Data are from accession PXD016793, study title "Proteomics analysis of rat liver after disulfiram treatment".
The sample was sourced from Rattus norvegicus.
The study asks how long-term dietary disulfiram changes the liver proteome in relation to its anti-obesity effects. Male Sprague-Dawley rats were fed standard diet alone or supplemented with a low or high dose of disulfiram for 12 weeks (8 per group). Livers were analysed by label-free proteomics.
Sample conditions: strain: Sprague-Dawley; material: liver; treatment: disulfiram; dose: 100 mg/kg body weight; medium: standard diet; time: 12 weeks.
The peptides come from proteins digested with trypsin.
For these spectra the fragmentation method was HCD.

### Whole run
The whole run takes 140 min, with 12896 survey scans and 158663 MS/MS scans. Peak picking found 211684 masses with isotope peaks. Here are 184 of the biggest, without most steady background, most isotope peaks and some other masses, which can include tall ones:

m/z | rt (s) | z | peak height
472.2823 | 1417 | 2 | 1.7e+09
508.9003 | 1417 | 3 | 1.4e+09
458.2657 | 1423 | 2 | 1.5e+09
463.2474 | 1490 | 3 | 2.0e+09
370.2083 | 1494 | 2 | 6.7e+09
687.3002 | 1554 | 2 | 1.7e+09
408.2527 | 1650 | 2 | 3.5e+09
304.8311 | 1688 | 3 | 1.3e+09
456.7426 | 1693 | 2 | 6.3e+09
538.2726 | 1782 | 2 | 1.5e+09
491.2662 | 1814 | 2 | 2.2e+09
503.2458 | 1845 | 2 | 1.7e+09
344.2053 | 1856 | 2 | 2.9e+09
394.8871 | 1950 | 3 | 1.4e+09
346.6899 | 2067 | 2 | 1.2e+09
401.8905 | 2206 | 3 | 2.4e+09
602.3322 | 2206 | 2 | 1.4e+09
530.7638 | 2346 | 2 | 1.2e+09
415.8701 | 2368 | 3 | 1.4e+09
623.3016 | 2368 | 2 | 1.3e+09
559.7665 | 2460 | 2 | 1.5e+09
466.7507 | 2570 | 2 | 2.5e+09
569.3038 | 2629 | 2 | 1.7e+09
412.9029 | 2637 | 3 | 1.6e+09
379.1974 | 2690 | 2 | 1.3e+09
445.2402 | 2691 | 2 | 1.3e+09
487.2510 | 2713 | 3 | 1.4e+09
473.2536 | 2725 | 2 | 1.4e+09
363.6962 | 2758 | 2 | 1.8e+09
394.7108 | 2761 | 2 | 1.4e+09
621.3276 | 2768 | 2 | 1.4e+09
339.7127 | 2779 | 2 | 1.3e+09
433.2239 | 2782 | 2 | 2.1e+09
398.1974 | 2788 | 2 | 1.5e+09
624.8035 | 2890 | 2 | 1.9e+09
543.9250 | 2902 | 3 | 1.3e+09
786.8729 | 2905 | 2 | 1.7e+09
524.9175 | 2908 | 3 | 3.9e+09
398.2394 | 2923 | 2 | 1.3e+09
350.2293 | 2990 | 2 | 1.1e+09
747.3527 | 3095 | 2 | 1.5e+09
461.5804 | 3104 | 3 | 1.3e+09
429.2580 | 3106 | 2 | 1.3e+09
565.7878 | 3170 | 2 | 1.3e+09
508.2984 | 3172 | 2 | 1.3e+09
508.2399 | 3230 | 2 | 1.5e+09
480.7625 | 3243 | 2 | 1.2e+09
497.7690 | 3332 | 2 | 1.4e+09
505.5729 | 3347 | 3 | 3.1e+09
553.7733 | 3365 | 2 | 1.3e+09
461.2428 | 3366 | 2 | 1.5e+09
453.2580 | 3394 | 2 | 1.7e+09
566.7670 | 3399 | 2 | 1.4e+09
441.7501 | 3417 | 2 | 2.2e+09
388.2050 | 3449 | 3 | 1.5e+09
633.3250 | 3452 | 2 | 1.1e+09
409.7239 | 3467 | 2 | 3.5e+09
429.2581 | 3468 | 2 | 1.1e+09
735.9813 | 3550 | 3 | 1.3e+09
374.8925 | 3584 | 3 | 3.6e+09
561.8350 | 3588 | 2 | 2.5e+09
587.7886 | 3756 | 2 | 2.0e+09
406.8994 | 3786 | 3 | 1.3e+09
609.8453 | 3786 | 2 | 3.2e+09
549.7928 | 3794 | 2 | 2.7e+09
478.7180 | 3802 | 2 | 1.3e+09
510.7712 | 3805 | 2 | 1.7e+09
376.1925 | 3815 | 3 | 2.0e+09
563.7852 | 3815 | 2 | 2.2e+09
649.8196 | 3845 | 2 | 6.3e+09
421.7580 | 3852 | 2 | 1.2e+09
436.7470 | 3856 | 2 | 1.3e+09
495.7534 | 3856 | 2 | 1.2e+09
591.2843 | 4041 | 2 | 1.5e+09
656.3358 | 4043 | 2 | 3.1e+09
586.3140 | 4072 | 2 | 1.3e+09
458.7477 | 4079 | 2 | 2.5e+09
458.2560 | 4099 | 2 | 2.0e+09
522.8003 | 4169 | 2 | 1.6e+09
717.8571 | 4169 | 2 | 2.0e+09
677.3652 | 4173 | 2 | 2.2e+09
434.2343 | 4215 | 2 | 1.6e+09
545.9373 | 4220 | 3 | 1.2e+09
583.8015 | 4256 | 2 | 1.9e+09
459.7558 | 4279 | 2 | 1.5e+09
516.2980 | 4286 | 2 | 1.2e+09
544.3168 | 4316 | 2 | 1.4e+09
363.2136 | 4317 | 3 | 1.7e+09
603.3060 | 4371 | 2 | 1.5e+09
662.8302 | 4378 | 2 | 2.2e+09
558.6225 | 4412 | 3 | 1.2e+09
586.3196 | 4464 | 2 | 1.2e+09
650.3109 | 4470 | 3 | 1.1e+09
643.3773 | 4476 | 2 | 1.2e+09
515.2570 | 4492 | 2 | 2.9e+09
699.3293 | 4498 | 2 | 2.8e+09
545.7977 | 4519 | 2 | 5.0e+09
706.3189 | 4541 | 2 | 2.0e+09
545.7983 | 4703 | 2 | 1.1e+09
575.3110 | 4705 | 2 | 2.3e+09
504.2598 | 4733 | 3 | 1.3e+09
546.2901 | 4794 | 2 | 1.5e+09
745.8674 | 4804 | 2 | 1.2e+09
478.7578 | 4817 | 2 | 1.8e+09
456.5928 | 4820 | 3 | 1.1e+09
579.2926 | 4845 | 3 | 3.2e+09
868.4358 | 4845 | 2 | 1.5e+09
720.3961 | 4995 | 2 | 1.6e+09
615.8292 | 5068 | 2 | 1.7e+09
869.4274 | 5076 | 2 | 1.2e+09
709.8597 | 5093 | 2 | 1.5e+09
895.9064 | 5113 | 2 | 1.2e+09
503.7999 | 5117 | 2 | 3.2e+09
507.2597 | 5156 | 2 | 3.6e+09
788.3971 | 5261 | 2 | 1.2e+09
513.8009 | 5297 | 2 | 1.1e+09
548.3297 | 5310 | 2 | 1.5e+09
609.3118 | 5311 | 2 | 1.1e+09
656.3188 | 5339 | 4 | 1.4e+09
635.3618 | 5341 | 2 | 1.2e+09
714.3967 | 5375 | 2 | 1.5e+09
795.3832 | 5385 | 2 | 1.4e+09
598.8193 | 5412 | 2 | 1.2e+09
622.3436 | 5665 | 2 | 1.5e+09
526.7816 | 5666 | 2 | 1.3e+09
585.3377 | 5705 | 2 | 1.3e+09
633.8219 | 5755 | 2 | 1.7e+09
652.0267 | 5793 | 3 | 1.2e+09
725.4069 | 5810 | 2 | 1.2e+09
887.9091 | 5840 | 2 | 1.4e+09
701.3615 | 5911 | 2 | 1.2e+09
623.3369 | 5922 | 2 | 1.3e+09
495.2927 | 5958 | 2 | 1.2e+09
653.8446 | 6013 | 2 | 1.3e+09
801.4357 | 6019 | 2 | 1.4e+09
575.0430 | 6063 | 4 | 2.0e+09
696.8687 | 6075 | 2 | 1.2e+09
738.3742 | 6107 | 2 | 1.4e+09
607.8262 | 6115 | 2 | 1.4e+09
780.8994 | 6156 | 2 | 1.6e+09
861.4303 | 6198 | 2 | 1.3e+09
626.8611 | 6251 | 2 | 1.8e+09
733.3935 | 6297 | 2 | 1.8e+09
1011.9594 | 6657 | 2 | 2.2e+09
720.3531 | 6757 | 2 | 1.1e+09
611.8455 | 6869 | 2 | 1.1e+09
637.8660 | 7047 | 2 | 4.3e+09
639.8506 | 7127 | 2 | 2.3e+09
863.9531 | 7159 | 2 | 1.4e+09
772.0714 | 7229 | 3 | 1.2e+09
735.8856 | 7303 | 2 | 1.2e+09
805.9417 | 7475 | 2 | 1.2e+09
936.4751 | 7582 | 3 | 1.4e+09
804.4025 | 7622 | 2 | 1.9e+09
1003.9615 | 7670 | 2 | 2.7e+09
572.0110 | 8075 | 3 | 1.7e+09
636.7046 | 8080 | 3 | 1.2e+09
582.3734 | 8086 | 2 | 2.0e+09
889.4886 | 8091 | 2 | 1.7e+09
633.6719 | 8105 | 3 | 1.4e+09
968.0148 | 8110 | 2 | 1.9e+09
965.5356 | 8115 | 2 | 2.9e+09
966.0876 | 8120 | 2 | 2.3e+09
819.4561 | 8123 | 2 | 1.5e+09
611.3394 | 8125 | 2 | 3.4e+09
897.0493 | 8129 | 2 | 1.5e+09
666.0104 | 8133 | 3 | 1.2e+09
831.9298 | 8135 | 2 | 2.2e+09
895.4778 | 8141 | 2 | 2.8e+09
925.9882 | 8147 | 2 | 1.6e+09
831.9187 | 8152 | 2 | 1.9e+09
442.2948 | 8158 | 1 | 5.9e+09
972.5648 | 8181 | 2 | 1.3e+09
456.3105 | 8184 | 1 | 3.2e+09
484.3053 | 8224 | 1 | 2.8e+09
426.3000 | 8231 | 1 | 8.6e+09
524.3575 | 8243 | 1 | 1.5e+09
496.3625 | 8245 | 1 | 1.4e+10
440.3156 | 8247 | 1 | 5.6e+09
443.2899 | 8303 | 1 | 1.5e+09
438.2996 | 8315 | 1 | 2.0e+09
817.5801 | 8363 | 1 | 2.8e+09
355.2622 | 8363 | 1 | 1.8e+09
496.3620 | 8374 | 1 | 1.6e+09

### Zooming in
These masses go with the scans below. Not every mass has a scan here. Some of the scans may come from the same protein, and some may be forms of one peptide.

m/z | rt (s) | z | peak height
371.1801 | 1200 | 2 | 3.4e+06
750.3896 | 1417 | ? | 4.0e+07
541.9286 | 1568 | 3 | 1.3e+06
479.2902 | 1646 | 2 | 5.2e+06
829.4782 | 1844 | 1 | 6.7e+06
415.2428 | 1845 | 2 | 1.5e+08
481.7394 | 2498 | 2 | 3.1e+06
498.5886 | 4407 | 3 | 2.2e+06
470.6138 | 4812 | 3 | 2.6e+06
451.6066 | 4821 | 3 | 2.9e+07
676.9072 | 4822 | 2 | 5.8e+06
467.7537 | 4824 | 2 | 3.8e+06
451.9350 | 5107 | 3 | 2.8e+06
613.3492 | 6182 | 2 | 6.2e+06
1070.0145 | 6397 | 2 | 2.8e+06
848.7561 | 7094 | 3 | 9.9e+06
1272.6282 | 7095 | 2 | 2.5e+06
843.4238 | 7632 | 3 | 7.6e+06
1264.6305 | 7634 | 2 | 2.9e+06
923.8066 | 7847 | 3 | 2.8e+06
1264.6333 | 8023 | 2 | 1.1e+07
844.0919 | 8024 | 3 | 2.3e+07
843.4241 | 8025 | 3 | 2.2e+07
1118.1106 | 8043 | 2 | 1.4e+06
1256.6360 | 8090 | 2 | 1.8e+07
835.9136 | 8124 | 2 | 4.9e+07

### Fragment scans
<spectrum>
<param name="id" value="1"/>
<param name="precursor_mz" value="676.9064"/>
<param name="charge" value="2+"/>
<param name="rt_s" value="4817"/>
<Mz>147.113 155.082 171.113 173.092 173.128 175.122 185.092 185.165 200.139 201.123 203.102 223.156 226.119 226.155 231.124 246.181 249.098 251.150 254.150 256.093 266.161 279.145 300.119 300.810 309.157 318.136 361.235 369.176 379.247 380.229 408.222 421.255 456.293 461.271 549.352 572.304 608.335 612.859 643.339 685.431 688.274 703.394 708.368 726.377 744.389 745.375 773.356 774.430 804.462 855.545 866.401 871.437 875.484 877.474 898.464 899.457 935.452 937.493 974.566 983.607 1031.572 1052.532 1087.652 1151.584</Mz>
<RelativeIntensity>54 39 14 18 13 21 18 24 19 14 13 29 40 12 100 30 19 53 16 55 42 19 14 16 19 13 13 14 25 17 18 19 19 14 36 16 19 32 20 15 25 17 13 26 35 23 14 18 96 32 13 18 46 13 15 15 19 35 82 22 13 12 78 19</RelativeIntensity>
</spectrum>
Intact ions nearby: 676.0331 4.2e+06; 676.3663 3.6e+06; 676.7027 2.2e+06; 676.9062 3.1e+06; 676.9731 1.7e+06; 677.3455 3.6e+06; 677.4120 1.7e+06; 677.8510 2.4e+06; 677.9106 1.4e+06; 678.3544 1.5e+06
Annotation: 147.113 is y(1), 246.181 is y(2), 461.271 is y(4), 608.335 is y(5), 804.462 is y(7), 974.566 is y(9), 1087.652 is y(10), 612.859 is y(11)^2+, 266.161 is b(2), 379.247 is b(3), 549.352 is b(5), 361.235 is b(3)-H2O, 421.255 is internal HLGL
Likeliest peptide: KHLGLPVFNTVK (confidence 0.99)
Probably mixed in: KATAAEATPGPGVTADAASIVK (3+, m/z 676.03): 200.139 is b(2), 572.304 is b(6), 643.339 is b(7), 703.394 is y(7), 744.389 is b(8), 875.484 is y(9), 898.464 is b(10), 1031.572 is y(11), 1052.532 is b(12)

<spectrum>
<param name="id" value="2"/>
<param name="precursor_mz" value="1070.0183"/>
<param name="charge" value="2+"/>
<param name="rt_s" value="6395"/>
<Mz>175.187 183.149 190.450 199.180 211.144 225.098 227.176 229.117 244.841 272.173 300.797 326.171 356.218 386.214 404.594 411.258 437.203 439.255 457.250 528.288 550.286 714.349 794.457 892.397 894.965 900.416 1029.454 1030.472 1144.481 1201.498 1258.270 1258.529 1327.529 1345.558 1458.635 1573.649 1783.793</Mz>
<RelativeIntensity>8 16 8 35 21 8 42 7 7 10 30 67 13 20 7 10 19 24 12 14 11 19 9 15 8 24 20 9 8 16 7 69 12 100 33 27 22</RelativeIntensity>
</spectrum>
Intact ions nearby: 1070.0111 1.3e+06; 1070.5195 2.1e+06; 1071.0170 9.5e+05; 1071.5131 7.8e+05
Annotation: 272.173 is y(2), 386.214 is y(4), 457.250 is y(5), 528.288 is y(6), 714.349 is y(8), 900.416 is y(10), 1029.454 is y(11), 1144.481 is y(12), 1201.498 is y(13), 1258.529 is y(14), 1345.558 is y(15), 1458.635 is y(16), 1573.649 is y(17), 1783.793 is y(19), 892.397 is y(19)^2+, 227.176 is b(2), 356.218 is b(3), 794.457 is b(7), 1327.529 is y(15)-H2O, 199.180 is a(2), 183.149 is internal PL-CO, 211.144 is internal PL, 229.117 is internal LD, 326.171 is internal PLD, 439.255 is internal PLDL
Likeliest peptide: LLEPLDLSGGDEGEGEAAGGPR (confidence 0.99)

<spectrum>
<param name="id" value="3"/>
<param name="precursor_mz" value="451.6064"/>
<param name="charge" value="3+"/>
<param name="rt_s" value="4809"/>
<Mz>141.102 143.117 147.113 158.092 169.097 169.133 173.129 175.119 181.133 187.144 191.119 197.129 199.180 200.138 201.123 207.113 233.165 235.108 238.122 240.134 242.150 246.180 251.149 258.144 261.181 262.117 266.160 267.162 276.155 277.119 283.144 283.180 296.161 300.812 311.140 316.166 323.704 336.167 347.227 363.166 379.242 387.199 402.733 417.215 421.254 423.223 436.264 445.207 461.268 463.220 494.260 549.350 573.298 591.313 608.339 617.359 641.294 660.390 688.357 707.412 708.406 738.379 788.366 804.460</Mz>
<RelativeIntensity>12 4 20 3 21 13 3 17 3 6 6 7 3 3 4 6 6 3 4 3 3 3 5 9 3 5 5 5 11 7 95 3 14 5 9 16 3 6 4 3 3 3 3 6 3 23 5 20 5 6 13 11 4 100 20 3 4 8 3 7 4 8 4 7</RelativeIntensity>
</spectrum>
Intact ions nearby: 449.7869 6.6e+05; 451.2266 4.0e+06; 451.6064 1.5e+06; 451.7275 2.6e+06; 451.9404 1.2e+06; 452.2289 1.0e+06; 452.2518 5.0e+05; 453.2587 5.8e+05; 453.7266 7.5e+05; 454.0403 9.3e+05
Same neutral mass as scan 1, at another charge and at about the same time. Recurring here: scan 1's b(2), b(3), b(5), y(1), y(2), y(4), y(5) and y(7).
Annotation: 147.113 is y(1), 246.180 is y(2), 347.227 is y(3), 461.268 is y(4), 608.339 is y(5), 707.412 is y(6), 804.460 is y(7), 402.733 is y(7)^2+, 266.160 is b(2), 379.242 is b(3), 436.264 is b(4), 549.350 is b(5), 323.704 is b(6)^2+, 591.313 is y(5)-NH3, 296.161 is y(5)-NH3^2+, 363.166 is internal FNT, 421.254 is internal HLGL
Likeliest peptide: KHLGLPVFNTVK (confidence 0.99)

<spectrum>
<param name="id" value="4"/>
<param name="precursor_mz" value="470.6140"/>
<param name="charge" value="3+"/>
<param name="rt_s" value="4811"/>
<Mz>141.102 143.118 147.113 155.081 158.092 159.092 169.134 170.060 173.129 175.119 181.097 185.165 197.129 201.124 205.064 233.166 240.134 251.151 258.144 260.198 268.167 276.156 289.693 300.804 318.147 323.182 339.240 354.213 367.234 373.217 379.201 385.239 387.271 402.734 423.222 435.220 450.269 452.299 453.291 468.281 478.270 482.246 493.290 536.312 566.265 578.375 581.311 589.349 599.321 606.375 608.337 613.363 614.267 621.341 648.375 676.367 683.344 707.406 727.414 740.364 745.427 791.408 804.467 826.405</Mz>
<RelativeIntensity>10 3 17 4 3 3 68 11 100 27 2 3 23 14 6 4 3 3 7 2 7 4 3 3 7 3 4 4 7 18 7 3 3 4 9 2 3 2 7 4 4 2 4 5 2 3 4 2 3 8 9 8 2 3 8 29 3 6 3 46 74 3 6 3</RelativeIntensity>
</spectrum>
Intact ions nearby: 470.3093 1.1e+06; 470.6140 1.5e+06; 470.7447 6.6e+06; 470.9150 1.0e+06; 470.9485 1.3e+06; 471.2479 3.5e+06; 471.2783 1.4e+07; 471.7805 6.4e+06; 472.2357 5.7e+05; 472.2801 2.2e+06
Annotation: 147.113 is y(1), 608.337 is y(5), 707.406 is y(6), 354.213 is y(6)^2+, 804.467 is y(7), 402.734 is y(7)^2+, 323.182 is b(2), 493.290 is b(4), 606.375 is b(5), 450.269 is y(8)-H2O^2+, 589.349 is b(5)-NH3, 578.375 is a(5)
Likeliest peptide: KH(cam)LGLPVFNTVK (confidence 0.25); else K(cam)HLGLPVFNTVK (confidence 0.15)
Positional isomers that this scan does not fully resolve.

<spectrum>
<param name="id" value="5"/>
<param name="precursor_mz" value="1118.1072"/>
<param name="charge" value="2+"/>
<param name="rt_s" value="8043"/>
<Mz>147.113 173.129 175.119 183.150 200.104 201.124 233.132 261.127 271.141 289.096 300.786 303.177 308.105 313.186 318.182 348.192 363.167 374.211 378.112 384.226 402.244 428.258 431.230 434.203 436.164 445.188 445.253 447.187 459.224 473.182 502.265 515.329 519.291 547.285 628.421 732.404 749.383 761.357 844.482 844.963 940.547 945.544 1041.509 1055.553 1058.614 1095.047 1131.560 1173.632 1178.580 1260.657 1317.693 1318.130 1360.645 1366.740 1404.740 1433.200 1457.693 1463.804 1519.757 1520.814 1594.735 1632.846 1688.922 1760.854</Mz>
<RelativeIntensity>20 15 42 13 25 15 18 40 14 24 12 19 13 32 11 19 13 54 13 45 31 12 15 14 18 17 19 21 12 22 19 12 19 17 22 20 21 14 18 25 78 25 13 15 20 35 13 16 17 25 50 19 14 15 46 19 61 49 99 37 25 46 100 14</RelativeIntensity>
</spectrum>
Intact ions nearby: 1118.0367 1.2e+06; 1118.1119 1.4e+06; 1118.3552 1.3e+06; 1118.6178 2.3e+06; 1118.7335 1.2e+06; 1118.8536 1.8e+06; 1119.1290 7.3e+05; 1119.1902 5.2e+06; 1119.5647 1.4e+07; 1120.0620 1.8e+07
Annotation: 147.113 is y(1), 940.547 is y(8), 1055.553 is y(9), 1366.740 is y(12), 1463.804 is y(13), 732.404 is y(13)^2+, 1520.814 is y(14), 1688.922 is y(16), 844.963 is y(16)^2+, 313.186 is b(3), 384.226 is b(4), 547.285 is b(5), 519.291 is a(5), 271.141 is internal AQA, 363.167 is internal QAY, 434.203 is internal AQAY
Likeliest peptide: LAQAYPAGPPTLDPINDLQLK (confidence 0.90)

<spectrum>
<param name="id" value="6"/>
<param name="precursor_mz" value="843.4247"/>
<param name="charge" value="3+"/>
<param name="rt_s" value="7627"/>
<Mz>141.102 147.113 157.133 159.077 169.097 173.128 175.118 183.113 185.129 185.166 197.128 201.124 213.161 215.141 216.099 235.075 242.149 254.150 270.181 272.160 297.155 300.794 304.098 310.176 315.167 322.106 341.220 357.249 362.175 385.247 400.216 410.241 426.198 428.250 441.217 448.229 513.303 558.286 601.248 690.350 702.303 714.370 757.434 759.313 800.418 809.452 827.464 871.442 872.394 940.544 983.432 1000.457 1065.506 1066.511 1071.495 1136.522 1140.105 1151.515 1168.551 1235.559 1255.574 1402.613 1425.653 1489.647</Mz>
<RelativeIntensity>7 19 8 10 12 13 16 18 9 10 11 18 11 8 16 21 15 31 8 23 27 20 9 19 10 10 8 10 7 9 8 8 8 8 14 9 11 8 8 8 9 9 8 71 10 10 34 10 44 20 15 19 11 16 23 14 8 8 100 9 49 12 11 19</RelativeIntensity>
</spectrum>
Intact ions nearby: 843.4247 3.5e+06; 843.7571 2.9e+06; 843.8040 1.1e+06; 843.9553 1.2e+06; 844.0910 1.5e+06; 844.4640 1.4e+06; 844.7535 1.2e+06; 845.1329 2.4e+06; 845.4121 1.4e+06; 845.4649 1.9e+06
Annotation: 147.113 is y(1), 310.176 is y(2), 441.217 is y(3), 601.248 is y(4), 759.313 is y(6), 872.394 is y(7), 1000.457 is y(8), 1071.495 is y(9), 1168.551 is y(10), 1255.574 is y(11), 1402.613 is y(12), 1489.647 is y(13), 201.124 is b(2), 272.160 is b(3), 385.247 is b(4), 513.303 is b(5), 827.464 is b(9), 940.544 is b(10), 983.432 is y(8)-NH3, 1151.515 is y(10)-NH3, 1425.653 is y(13)-CH4SO, 183.113 is b(2)-H2O, 254.150 is b(3)-H2O, 809.452 is b(9)-H2O, 173.128 is a(2), 357.249 is a(4), 141.102 is internal PA-CO, 157.133 is internal AL-CO, 159.077 is internal SA, 169.097 is internal PA, 185.129 is internal AL, 185.166 is internal VI-CO, 213.161 is internal VI, 216.099 is internal QS, 235.075 is internal SM(ox), 242.149 is internal LQ, 270.181 is internal GVI, 297.155 is internal PAQ, 304.098 is internal SM(ox)S-H2O, 315.167 is internal SAGV, 322.106 is internal SM(ox)S, 341.220 is internal AGVI, 400.216 is internal SALQ, 410.241 is internal PAQL
Likeliest peptide: ISALQSAGVIVSM(ox)SPAQLGTC(cam)MYK (confidence 0.99)

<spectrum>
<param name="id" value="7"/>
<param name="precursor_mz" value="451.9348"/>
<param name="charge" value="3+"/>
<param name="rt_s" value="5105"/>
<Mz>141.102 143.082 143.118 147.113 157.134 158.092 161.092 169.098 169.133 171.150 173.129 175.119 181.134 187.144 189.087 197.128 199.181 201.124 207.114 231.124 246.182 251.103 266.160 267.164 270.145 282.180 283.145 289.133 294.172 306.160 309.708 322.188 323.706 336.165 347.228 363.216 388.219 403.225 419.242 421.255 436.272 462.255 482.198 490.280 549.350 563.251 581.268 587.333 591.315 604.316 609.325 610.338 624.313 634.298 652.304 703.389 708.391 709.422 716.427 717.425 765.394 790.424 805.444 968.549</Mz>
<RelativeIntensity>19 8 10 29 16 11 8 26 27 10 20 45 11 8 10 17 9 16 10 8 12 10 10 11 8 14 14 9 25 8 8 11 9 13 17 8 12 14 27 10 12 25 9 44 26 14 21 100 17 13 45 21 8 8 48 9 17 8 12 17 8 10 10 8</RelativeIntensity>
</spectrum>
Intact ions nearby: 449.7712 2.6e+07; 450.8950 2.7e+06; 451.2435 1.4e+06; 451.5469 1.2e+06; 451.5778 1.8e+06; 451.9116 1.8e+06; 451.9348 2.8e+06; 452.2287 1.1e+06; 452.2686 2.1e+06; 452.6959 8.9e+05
Relative to scan 1, the neutral mass is about 0.98 Da heavier. The peaks in common include that scan's b(2), b(5), y(1) and y(2). Moved by the same mass: that scan's y(4) to 462.255, y(5) to 609.325, y(7) to 805.444.
Annotation: 147.113 is y(1), 246.182 is y(2), 347.228 is y(3), 462.255 is y(4), 609.325 is y(5), 708.391 is y(6), 805.444 is y(7), 403.225 is y(7)^2+, 266.160 is b(2), 549.350 is b(5), 323.706 is b(6)^2+, 591.315 is y(5)-H2O, 419.242 is b(4)-NH3, 421.255 is internal HLGL
Likeliest peptide: KHLGLPVFN(deam)TVK (confidence 0.99)

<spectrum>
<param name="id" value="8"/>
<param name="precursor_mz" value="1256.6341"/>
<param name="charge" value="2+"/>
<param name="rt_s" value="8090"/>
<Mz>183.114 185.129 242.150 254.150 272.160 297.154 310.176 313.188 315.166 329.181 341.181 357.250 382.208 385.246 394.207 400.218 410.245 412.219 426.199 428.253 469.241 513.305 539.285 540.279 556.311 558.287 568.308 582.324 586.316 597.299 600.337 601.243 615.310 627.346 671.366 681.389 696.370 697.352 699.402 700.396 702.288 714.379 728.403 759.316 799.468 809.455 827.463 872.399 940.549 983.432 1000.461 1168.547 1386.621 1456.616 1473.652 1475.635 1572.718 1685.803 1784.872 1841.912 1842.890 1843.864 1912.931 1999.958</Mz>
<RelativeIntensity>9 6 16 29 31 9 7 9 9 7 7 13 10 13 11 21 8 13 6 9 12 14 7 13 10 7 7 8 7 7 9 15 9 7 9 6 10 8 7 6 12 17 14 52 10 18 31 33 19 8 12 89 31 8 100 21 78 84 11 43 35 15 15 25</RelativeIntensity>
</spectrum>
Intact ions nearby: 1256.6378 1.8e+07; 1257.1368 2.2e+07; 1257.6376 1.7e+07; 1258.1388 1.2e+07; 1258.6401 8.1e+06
Compared with scan 6, the neutral mass is about 16.00 Da lighter. Shared peaks include that scan's b(9), b(10), y(2), y(4), y(6), y(7), y(8) and y(10). Shifted by that mass: that scan's y(12) to 1386.621, y(13) to 1473.652.
Annotation: 310.176 is y(2), 601.243 is y(4), 702.288 is y(5), 759.316 is y(6), 872.399 is y(7), 1000.461 is y(8), 1168.547 is y(10), 1386.621 is y(12), 1473.652 is y(13), 1572.718 is y(14), 1685.803 is y(15), 1784.872 is y(16), 1841.912 is y(17), 1912.931 is y(18), 1999.958 is y(19), 272.160 is b(3), 385.246 is b(4), 513.305 is b(5), 600.337 is b(6), 671.366 is b(7), 728.403 is b(8), 827.463 is b(9), 940.549 is b(10), 983.432 is y(8)-NH3, 1456.616 is y(13)-NH3, 183.114 is b(2)-H2O, 254.150 is b(3)-H2O, 582.324 is b(6)-H2O, 809.455 is b(9)-H2O, 357.250 is a(4), 700.396 is a(8), 799.468 is a(9), 185.129 is internal AL, 242.150 is internal LQ, 297.154 is internal PAQ, 313.188 is internal ALQ, 315.166 is internal SAGV, 329.181 is internal LQS, 400.218 is internal SALQ, 568.308 is internal PAQLGT
Likeliest peptide: ISALQSAGVIVSMSPAQLGTC(cam)MYK (confidence 0.99)

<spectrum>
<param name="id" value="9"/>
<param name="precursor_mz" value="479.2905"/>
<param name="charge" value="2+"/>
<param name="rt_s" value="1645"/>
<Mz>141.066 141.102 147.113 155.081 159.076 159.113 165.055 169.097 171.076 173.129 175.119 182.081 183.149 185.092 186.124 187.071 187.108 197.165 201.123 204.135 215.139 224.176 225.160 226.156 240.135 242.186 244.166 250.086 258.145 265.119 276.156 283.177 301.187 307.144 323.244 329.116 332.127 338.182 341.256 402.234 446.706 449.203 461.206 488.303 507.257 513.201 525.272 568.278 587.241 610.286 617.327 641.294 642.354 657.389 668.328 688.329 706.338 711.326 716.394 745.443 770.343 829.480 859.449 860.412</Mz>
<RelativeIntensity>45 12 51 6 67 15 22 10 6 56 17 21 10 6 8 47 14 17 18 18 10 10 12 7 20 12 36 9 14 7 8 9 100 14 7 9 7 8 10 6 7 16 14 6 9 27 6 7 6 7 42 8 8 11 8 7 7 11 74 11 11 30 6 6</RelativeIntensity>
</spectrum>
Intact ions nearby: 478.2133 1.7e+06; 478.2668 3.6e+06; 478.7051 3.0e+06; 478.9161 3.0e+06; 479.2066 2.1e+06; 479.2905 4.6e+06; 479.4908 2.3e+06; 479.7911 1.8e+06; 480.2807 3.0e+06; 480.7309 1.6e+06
Annotation: 147.113 is y(1), 204.135 is y(2), 301.187 is y(3), 402.234 is y(4), 617.327 is y(7), 716.394 is y(8), 829.480 is y(9), 242.186 is b(2), 341.256 is b(3), 657.389 is b(7), 186.124 is y(2)-H2O, 187.108 is y(2)-NH3, 283.177 is y(3)-H2O, 224.176 is b(2)-H2O, 225.160 is b(2)-NH3, 323.244 is b(3)-H2O
Likeliest peptide: KLVGGTTPGK (confidence 0.99)

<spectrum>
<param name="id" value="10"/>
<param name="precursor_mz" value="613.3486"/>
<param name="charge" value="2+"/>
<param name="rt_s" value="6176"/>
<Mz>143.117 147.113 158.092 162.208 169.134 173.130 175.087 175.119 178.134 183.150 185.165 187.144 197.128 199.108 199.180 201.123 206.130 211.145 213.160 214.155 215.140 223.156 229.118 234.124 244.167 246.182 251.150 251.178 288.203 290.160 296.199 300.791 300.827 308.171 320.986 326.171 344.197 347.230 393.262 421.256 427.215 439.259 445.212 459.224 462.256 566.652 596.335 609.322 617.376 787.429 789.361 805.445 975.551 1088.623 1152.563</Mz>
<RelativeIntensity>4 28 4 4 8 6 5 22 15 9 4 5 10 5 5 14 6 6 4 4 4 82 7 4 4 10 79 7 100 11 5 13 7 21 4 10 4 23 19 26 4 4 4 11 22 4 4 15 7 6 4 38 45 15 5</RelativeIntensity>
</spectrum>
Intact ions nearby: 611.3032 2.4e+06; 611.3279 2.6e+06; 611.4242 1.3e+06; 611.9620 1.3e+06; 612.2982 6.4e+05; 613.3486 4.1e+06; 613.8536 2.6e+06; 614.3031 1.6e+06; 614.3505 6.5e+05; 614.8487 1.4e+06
Against scan 7, the neutral mass is about 128.10 Da lighter. Recurring here: that scan's y(1), y(2), y(3), y(4), y(5) and y(7). Shifted by that mass: scan 7's b(5) to 421.256 (b(4) here).
Annotation: 147.113 is y(1), 246.182 is y(2), 347.230 is y(3), 462.256 is y(4), 609.322 is y(5), 805.445 is y(7), 975.551 is y(9), 251.150 is b(2), 308.171 is b(3), 421.256 is b(4), 617.376 is b(6), 787.429 is y(7)-H2O, 290.160 is b(3)-H2O, 223.156 is a(2), 393.262 is a(4), 169.134 is internal PV-CO, 173.130 is internal TV-CO, 183.150 is internal LP-CO, 197.128 is internal PV, 201.123 is internal TV, 211.145 is internal LP, 344.197 is internal PVF, 459.224 is internal PVFN(deam)
Likeliest peptide: HLGLPVFN(deam)TVK (confidence 0.99)

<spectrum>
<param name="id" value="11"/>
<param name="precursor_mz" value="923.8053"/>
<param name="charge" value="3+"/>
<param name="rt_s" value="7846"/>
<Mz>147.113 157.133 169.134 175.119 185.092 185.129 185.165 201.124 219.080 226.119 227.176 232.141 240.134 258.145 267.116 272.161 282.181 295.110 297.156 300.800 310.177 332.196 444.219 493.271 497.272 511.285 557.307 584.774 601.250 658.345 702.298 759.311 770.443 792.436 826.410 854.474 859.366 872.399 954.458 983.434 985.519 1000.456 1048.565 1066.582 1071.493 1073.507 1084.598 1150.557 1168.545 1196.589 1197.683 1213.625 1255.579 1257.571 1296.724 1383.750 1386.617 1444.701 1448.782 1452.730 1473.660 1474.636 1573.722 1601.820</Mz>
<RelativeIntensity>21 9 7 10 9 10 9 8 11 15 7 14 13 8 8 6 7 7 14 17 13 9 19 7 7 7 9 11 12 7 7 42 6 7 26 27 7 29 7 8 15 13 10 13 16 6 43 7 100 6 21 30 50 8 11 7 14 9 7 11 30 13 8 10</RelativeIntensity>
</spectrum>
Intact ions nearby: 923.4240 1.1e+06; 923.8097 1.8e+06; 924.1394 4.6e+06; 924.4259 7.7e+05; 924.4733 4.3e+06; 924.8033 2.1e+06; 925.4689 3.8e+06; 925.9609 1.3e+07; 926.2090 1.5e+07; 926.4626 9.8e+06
Compared with scan 8, this peptide measures about 257.14 Da heavier. Shared peaks include scan 8's y(4), y(5), y(6), y(7), y(8), y(10), y(12) and y(13). Moved by the same mass: scan 8's b(5) to 770.443 (b(7) here), b(9) to 1084.598 (b(11) here), b(10) to 1197.683 (b(12) here).
Annotation: 147.113 is y(1), 310.177 is y(2), 601.250 is y(4), 702.298 is y(5), 759.311 is y(6), 872.399 is y(7), 1000.456 is y(8), 1071.493 is y(9), 1168.545 is y(10), 584.774 is y(10)^2+, 1255.579 is y(11), 1386.617 is y(12), 1473.660 is y(13), 258.145 is b(2), 770.443 is b(7), 985.519 is b(10), 493.271 is b(10)^2+, 1084.598 is b(11), 1197.683 is b(12), 983.434 is y(8)-NH3, 240.134 is b(2)-H2O, 511.285 is b(5)-H2O, 1066.582 is b(11)-H2O, 792.436 is b(16)-H2O^2+, 185.092 is internal SP, 201.124 is internal IS, 219.080 is internal SM, 267.116 is internal MY-CO, 272.161 is internal ISA, 295.110 is internal MY, 297.156 is internal PAQ
Likeliest peptide: EKISALQSAGVIVSMSPAQLGTC(cam)MYK (confidence 0.99)
Probably mixed in: AIFASGSPFDPVTLPDGR (2+, m/z 923.97): 175.119 is y(1), 185.129 is b(2), 232.141 is y(2), 332.196 is b(3), 444.219 is y(4), 557.307 is y(5), 854.474 is y(8), 1213.625 is y(11), 1444.701 is y(14)

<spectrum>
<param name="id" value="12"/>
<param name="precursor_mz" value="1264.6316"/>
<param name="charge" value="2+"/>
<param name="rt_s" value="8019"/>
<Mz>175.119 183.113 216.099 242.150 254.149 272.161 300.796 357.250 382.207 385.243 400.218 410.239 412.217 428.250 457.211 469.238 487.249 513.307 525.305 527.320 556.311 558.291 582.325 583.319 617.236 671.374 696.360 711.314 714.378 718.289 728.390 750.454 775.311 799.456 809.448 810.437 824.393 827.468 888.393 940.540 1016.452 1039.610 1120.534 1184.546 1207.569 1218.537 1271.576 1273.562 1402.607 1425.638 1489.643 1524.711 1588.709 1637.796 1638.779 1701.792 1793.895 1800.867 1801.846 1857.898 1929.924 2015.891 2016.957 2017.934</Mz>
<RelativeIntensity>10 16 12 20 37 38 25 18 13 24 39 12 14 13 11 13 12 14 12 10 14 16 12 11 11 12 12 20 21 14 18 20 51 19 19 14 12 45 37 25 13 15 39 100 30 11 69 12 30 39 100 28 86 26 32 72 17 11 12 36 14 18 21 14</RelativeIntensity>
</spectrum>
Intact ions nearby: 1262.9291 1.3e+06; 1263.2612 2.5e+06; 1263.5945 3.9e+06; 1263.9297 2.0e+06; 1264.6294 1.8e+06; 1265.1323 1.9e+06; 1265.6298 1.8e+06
Same neutral mass as scan 6, at another charge, but 7 min later. A modification may sit on another residue here, which would move the fragments between the two sites. Shared peaks include scan 6's b(3), b(4), b(5), b(9), b(10), y(12) and y(13).
Annotation: 457.211 is y(3), 617.236 is y(4), 718.289 is y(5), 775.311 is y(6), 888.393 is y(7), 1016.452 is y(8), 1184.546 is y(10), 1271.576 is y(11), 1402.607 is y(12), 1489.643 is y(13), 1588.709 is y(14), 1701.792 is y(15), 1800.867 is y(16), 1857.898 is y(17), 272.161 is b(3), 385.243 is b(4), 513.307 is b(5), 671.374 is b(7), 728.390 is b(8), 827.468 is b(9), 940.540 is b(10), 1039.610 is b(11), 711.314 is y(6)-CH4SO, 824.393 is y(7)-CH4SO, 1207.569 is y(11)-CH4SO, 1425.638 is y(13)-CH4SO, 1524.711 is y(14)-CH4SO, 1637.796 is y(15)-CH4SO, 1793.895 is y(17)-CH4SO, 1120.534 is y(21)-NH3^2+, 183.113 is b(2)-H2O, 254.149 is b(3)-H2O, 582.325 is b(6)-H2O, 809.448 is b(9)-H2O, 810.437 is b(9)-NH3, 357.250 is a(4), 216.099 is internal QS, 242.150 is internal LQ, 400.218 is internal SALQ, 410.239 is internal PAQL
Likeliest peptide: ISALQSAGVIVSMSPAQLGTC(cam)M(ox)YK (confidence 0.99)

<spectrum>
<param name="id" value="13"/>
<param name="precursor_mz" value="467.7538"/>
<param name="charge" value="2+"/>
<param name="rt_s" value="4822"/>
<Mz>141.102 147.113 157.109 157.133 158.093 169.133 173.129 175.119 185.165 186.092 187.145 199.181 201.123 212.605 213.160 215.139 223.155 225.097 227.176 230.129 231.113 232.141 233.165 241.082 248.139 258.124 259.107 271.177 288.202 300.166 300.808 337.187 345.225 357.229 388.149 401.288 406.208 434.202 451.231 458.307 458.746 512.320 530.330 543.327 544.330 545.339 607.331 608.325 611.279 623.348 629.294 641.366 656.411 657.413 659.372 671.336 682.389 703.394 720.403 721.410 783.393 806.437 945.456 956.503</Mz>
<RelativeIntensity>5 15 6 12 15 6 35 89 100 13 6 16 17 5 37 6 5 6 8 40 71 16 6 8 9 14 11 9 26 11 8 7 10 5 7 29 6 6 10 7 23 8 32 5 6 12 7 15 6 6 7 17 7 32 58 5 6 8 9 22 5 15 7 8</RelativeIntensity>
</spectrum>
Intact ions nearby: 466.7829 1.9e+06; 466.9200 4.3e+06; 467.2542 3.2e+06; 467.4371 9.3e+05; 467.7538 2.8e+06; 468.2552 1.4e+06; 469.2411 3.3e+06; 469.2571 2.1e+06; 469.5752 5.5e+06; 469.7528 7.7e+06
Annotation: 175.119 is y(1), 288.202 is y(2), 401.288 is y(3), 530.330 is y(4), 659.372 is y(5), 806.437 is y(6), 157.109 is y(1)-H2O, 158.093 is y(1)-NH3, 271.177 is y(2)-NH3, 512.320 is y(4)-H2O, 641.366 is y(5)-H2O, 258.124 is b(2)-H2O, 259.107 is b(2)-NH3, 388.149 is b(3)-NH3, 629.294 is b(5)-H2O, 248.139 is a(2), 458.746 is parent-H2O^2+
Likeliest peptide: QFEELLR (confidence 0.98)

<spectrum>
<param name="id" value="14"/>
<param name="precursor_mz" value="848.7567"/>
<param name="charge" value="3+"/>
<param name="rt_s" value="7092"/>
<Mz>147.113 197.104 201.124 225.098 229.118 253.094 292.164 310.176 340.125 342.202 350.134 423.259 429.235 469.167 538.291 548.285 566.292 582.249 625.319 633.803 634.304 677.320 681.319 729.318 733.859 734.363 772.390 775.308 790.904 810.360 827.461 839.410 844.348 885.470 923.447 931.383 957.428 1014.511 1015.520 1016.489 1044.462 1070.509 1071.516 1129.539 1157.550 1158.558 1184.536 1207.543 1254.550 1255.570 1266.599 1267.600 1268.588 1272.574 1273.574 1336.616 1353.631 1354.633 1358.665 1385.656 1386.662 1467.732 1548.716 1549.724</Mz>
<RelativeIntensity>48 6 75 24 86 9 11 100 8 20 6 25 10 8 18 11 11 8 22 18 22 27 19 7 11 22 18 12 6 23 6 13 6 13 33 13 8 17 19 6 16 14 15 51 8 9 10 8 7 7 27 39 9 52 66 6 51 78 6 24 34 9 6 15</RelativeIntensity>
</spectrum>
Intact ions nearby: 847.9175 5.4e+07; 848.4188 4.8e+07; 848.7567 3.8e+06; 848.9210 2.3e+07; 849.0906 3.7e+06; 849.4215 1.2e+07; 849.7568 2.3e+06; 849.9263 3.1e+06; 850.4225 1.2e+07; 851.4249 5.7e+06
Against scan 6, this peptide measures about 16.00 Da heavier. Shared peaks include that scan's b(2), b(9), y(1) and y(2). Moved by the same mass: that scan's y(6) to 775.308, y(10) to 1184.536.
Annotation: 147.113 is y(1), 310.176 is y(2), 775.308 is y(6), 1184.536 is y(10), 1016.489 is y(19)^2+, 201.124 is b(2), 827.461 is b(9), 292.164 is y(2)-H2O, 1254.550 is y(11)-NH3, 1071.516 is y(20)-H2O^2+
Likeliest peptide: ISALQSAGVIVSM(ox)SPAQLGTC(cam)M(ox)YK (confidence 0.90)
Probably mixed in: DLISHDELFSDIYK (2+, m/z 847.92): 229.118 is b(2), 342.202 is b(3), 423.259 is y(3), 429.235 is b(4), 566.292 is b(5), 625.319 is y(5), 681.319 is b(6), 772.390 is y(6), 810.360 is b(7), 885.470 is y(7), 923.447 is b(8), 1014.511 is y(8), 1070.509 is b(9), 1129.539 is y(9), 1157.550 is b(10), 1266.599 is y(10), 1272.574 is b(11), 1353.631 is y(11), 1385.656 is b(12), 1548.716 is b(13)

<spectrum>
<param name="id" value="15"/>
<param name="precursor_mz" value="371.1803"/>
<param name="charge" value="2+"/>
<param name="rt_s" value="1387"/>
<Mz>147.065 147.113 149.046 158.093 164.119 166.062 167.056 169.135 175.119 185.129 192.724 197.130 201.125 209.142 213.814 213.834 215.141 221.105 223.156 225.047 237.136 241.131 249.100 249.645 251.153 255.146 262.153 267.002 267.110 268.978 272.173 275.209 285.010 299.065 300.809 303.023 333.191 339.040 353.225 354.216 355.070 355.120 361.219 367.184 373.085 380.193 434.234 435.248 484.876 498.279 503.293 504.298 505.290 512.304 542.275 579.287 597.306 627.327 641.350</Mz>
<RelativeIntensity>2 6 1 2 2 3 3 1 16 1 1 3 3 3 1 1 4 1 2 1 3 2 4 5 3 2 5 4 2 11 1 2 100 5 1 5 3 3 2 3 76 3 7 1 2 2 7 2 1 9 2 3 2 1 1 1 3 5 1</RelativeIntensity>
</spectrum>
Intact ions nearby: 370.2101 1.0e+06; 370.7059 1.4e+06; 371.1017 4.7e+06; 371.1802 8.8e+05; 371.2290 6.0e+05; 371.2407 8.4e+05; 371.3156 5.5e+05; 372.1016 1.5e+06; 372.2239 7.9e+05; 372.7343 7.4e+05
Annotation: 175.119 is y(1), 262.153 is y(2), 333.191 is y(3), 434.234 is y(4), 597.306 is y(5), 158.093 is y(1)-NH3, 579.287 is y(5)-H2O
Likeliest peptide: GSYTASR (confidence 0.85)

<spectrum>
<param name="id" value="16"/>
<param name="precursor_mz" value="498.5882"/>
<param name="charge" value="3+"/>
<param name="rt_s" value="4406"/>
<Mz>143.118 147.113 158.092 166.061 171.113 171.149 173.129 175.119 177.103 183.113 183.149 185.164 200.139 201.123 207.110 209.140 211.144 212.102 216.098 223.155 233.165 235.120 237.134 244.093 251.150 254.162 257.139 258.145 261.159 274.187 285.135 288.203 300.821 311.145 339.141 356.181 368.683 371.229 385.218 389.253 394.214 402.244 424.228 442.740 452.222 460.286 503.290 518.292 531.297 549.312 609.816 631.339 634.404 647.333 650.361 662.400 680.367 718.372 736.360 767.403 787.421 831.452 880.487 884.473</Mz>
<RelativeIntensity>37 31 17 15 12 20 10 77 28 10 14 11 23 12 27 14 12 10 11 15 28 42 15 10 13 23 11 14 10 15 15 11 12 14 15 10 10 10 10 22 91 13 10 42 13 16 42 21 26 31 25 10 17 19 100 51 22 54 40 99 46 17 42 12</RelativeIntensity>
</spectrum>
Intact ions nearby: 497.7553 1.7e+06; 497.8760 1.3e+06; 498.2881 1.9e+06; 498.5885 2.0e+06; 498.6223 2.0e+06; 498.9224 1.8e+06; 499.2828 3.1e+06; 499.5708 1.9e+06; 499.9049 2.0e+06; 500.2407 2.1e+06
Annotation: 175.119 is y(1), 288.203 is y(2), 389.253 is y(3), 460.286 is y(4), 680.367 is y(6), 767.403 is y(7), 880.487 is y(8), 609.816 is y(12)^2+, 158.092 is y(1)-NH3, 258.145 is internal ISG, 339.141 is internal GGSH
Likeliest peptide: AGFGGSHISGYATLR (confidence 0.99)
Probably mixed in: LPHFQLSR (2+, m/z 499.28): 211.144 is b(2), 503.290 is y(4), 650.361 is y(5), 787.421 is y(6), 884.473 is y(7)

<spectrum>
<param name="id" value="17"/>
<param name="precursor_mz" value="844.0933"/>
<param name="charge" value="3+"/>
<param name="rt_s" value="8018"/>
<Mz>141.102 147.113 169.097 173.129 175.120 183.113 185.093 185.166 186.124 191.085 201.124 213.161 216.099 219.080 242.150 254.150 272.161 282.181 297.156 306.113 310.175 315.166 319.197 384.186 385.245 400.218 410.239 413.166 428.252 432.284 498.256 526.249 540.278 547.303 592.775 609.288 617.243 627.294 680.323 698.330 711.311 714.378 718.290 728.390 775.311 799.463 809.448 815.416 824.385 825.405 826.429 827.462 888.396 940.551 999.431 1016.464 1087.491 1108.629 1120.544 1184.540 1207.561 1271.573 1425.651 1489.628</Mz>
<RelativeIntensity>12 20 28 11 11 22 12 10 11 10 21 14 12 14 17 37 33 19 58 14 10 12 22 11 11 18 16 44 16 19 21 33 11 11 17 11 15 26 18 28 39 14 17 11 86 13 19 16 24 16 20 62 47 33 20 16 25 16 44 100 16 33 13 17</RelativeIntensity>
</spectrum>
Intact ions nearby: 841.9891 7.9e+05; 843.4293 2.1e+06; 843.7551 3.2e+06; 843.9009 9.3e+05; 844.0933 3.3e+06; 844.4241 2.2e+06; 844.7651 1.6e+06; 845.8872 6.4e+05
Annotation: 147.113 is y(1), 310.175 is y(2), 617.243 is y(4), 718.290 is y(5), 775.311 is y(6), 888.396 is y(7), 1016.464 is y(8), 1087.491 is y(9), 1184.540 is y(10), 592.775 is y(10)^2+, 1271.573 is y(11), 201.124 is b(2), 272.161 is b(3), 385.245 is b(4), 728.390 is b(8), 827.462 is b(9), 940.551 is b(10), 711.311 is y(6)-CH4SO, 999.431 is y(8)-NH3, 627.294 is y(11)-H2O^2+, 1425.651 is y(13)-CH4SO, 1120.544 is y(21)-NH3^2+, 183.113 is b(2)-H2O, 254.150 is b(3)-H2O, 809.448 is b(9)-H2O, 1108.629 is b(12)-H2O, 173.129 is a(2), 799.463 is a(9), 141.102 is internal PA-CO, 169.097 is internal PA, 185.093 is internal SP, 185.166 is internal VI-CO, 191.085 is internal SM-CO, 213.161 is internal VI, 216.099 is internal QS, 219.080 is internal SM, 242.150 is internal LQ, 297.156 is internal PAQ, 306.113 is internal SMS, 315.166 is internal SAGV, 384.186 is internal SPAQ, 400.218 is internal SALQ, 410.239 is internal PAQL
Likeliest peptide: ISALQSAGVIVSMSPAQLGTC(cam)M(ox)YK via the M+2 peak (confidence 0.99)

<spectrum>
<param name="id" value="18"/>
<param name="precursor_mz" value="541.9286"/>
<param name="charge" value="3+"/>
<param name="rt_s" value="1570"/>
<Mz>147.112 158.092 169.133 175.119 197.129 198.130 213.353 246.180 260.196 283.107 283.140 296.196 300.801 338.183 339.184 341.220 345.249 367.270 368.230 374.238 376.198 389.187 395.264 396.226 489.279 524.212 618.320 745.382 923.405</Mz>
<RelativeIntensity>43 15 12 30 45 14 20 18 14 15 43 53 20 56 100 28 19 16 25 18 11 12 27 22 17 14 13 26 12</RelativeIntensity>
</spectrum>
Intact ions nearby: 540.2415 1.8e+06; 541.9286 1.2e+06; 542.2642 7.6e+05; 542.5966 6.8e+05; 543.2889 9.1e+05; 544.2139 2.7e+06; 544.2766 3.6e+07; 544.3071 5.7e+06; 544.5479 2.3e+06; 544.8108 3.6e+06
Annotation: none made
Likeliest peptide: unidentified

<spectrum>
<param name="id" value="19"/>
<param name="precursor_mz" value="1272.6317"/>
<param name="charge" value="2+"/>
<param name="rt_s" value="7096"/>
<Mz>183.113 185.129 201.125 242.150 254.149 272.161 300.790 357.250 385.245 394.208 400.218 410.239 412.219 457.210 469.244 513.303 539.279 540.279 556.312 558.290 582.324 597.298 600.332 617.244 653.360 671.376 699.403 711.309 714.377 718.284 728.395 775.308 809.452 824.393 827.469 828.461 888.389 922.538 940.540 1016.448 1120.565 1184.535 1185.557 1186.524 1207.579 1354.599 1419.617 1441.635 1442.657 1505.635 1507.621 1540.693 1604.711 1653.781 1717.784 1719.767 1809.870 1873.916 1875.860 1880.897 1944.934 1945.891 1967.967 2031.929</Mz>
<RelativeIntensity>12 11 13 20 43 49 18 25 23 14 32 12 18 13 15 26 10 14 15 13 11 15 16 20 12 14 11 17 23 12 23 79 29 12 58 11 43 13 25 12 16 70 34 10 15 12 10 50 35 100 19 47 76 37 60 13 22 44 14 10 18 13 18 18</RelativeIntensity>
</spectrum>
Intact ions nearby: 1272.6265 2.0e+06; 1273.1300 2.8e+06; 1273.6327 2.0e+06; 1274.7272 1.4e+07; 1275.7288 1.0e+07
Same neutral mass as scan 14, in a different charge state and at about the same time. The peaks in common include scan 14's b(2), b(9), y(6) and y(10).
Annotation: 457.210 is y(3), 617.244 is y(4), 718.284 is y(5), 775.308 is y(6), 888.389 is y(7), 1016.448 is y(8), 1184.535 is y(10), 1505.635 is y(13), 1604.711 is y(14), 1717.784 is y(15), 1873.916 is y(17), 1944.934 is y(18), 2031.929 is y(19), 201.125 is b(2), 272.161 is b(3), 385.245 is b(4), 513.303 is b(5), 600.332 is b(6), 671.376 is b(7), 728.395 is b(8), 827.469 is b(9), 940.540 is b(10), 711.309 is y(6)-CH4SO, 824.393 is y(7)-CH4SO, 1441.635 is y(13)-CH4SO, 1207.579 is y(23)-NH3^2+, 183.113 is b(2)-H2O, 254.149 is b(3)-H2O, 582.324 is b(6)-H2O, 653.360 is b(7)-H2O, 809.452 is b(9)-H2O, 922.538 is b(10)-H2O, 357.250 is a(4), 185.129 is internal AL, 242.150 is internal LQ, 400.218 is internal SALQ, 410.239 is internal PAQL
Likeliest peptide: ISALQSAGVIVSM(ox)SPAQLGTC(cam)M(ox)YK (confidence 0.99)

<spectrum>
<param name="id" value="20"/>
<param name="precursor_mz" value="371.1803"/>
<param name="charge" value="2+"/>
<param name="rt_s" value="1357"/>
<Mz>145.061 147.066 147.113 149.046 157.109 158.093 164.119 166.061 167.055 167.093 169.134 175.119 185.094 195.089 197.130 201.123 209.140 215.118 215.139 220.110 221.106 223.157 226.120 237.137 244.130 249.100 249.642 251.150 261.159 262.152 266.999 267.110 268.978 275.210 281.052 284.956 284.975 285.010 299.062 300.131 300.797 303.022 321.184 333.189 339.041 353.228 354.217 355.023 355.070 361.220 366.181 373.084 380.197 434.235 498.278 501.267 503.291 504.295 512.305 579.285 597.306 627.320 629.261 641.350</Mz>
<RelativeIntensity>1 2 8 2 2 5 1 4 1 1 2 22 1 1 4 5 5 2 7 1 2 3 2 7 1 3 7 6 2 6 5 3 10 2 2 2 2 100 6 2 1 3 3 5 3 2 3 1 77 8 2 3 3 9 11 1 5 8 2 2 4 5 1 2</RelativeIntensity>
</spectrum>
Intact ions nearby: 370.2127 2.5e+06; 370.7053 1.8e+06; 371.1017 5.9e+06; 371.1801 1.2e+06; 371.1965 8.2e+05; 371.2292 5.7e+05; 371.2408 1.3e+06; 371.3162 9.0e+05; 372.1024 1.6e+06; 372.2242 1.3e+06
Same precursor as scan 15. Shared peaks include scan 15's y(1), y(2), y(3), y(4) and y(5).
Annotation: 175.119 is y(1), 262.152 is y(2), 333.189 is y(3), 434.235 is y(4), 597.306 is y(5), 145.061 is b(2), 157.109 is y(1)-H2O, 158.093 is y(1)-NH3, 579.285 is y(5)-H2O
Likeliest peptide: GSYTASR (confidence 0.75)

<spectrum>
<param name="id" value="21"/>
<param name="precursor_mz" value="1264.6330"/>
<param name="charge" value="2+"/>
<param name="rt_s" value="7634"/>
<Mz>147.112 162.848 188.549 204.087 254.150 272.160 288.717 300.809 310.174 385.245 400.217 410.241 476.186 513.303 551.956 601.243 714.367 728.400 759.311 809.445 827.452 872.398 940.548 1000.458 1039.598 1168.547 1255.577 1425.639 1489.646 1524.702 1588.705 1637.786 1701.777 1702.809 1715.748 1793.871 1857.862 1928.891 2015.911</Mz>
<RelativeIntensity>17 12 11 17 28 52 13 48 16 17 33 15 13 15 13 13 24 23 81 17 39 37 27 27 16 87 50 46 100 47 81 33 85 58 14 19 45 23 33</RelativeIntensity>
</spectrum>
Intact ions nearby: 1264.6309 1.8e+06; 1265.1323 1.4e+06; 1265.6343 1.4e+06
Same neutral mass as scan 6, in a different charge state and at about the same time. Shared peaks include scan 6's y(2), y(4), y(6), y(7), y(8), y(10), y(11) and y(13).
Annotation: 147.112 is y(1), 310.174 is y(2), 601.243 is y(4), 759.311 is y(6), 872.398 is y(7), 1000.458 is y(8), 1168.547 is y(10), 1255.577 is y(11), 1489.646 is y(13), 1588.705 is y(14), 1701.777 is y(15), 1857.862 is y(17), 1928.891 is y(18), 272.160 is b(3), 385.245 is b(4), 513.303 is b(5), 728.400 is b(8), 827.452 is b(9), 940.548 is b(10), 1039.598 is b(11), 1425.639 is y(13)-CH4SO, 1637.786 is y(15)-CH4SO, 254.150 is b(3)-H2O, 809.445 is b(9)-H2O, 400.217 is internal SALQ, 410.241 is internal PAQL
Likeliest peptide: ISALQSAGVIVSM(ox)SPAQLGTC(cam)MYK (confidence 0.99)

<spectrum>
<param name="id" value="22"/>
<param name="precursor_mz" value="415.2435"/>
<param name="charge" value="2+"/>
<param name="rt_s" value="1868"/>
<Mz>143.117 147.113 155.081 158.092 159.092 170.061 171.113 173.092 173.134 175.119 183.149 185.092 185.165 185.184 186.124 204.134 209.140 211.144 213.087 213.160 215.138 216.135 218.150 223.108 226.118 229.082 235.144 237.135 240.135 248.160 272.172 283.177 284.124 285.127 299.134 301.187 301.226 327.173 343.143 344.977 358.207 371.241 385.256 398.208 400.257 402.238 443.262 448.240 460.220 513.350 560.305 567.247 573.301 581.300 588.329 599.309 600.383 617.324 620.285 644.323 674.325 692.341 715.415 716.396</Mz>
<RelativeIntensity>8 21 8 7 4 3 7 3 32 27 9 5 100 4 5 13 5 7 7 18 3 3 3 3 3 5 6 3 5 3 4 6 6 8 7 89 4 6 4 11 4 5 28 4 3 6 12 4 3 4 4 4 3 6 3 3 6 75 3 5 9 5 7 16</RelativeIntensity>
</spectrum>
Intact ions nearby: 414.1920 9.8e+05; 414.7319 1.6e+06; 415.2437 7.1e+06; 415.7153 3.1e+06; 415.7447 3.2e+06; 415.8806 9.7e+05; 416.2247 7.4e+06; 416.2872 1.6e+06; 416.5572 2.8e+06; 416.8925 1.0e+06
Relative to scan 9, this peptide measures about 128.09 Da lighter. Recurring here: that scan's y(1), y(2), y(3), y(4), y(7) and y(8). Moved by the same mass: scan 9's b(3) to 213.160 (b(2) here).
Annotation: 147.113 is y(1), 204.134 is y(2), 301.187 is y(3), 402.238 is y(4), 560.305 is y(6), 617.324 is y(7), 716.396 is y(8), 213.160 is b(2), 186.124 is y(2)-H2O, 283.177 is y(3)-H2O, 599.309 is y(7)-H2O, 185.165 is a(2), 155.081 is internal PG
Likeliest peptide: LVGGTTPGK (confidence 0.99)

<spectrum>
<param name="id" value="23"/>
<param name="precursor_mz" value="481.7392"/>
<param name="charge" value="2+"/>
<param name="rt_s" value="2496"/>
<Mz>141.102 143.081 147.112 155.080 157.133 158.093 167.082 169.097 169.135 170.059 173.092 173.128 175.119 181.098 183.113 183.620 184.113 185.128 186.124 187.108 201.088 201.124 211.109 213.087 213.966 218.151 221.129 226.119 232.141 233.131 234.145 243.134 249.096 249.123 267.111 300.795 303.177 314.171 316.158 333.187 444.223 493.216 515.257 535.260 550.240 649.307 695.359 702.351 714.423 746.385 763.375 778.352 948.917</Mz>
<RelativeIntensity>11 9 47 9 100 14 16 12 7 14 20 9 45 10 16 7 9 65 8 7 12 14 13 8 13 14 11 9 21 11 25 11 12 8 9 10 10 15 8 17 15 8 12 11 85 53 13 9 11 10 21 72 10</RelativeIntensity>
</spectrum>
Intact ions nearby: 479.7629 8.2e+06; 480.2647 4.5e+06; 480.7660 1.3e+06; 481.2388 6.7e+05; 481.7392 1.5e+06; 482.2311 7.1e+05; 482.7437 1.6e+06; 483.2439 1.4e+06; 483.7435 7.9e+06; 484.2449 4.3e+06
Annotation: 175.119 is y(1), 232.141 is y(2), 333.187 is y(3), 493.216 is y(4), 550.240 is y(5), 649.307 is y(6), 778.352 is y(7), 185.128 is b(2), 314.171 is b(3), 158.093 is y(1)-NH3, 316.158 is y(3)-NH3, 267.111 is y(5)-NH3^2+, 157.133 is a(2), 243.134 is internal LE
Likeliest peptide: ALEVGC(cam)TGR (confidence 0.99)

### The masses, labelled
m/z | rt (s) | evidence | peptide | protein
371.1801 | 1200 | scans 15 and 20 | GSYTASR | Suclg1
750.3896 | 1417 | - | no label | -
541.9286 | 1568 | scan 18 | no label | -
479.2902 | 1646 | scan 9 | KLVGGTTPGK | Suclg1
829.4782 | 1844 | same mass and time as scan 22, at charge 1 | LVGGTTPGK | Suclg1
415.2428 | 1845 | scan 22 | LVGGTTPGK | Suclg1
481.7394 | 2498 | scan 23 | ALEVGC(cam)TGR | Skic2
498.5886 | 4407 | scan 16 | AGFGGSHISGYATLR | Raph1
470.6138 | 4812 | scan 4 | KH(cam)LGLPVFNTVK (only a guess) | Suclg1, if the peptide is right
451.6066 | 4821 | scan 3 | KHLGLPVFNTVK | Suclg1
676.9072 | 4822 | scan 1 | KHLGLPVFNTVK | Suclg1
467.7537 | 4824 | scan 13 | QFEELLR | Glrx3
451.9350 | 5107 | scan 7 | KHLGLPVFN(deam)TVK | Suclg1
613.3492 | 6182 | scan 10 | HLGLPVFN(deam)TVK | Suclg1
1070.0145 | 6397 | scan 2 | LLEPLDLSGGDEGEGEAAGGPR | Skic2
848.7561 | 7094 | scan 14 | ISALQSAGVIVSM(ox)SPAQLGTC(cam)M(ox)YK | Suclg1
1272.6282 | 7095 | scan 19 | ISALQSAGVIVSM(ox)SPAQLGTC(cam)M(ox)YK | Suclg1
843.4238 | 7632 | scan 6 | ISALQSAGVIVSM(ox)SPAQLGTC(cam)MYK | Suclg1
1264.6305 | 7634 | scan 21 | ISALQSAGVIVSM(ox)SPAQLGTC(cam)MYK | Suclg1
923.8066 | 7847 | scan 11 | EKISALQSAGVIVSMSPAQLGTC(cam)MYK | Suclg1
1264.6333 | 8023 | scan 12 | ISALQSAGVIVSMSPAQLGTC(cam)M(ox)YK | Suclg1
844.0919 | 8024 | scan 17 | ISALQSAGVIVSMSPAQLGTC(cam)M(ox)YK via the M+2 peak | Suclg1
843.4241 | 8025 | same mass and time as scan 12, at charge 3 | ISALQSAGVIVSMSPAQLGTC(cam)M(ox)YK | Suclg1
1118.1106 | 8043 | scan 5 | LAQAYPAGPPTLDPINDLQLK | Skic2
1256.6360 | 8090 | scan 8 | ISALQSAGVIVSMSPAQLGTC(cam)MYK | Suclg1
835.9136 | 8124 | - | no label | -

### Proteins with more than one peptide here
- Scans 1, 3, 6, 7, 8, 9, 10, 11, 12, 14, 15, 17, 19, 21 and 22: 7 peptides of Succinate--CoA ligase [ADP/GDP-forming] subunit alpha, mitochondrial (Suclg1, P13086). These scans cover residues 41-47, 81-90, 94-105 and 313-338 of its 346 residues. Scans 4 and 20 may belong here too.
- Scans 2, 5 and 23: 3 peptides of SKI2 subunit of superkiller complex (Skic2, A0ABK0KVJ4). These scans cover residues 21-29, 214-235 and 969-989 of its 1244 residues.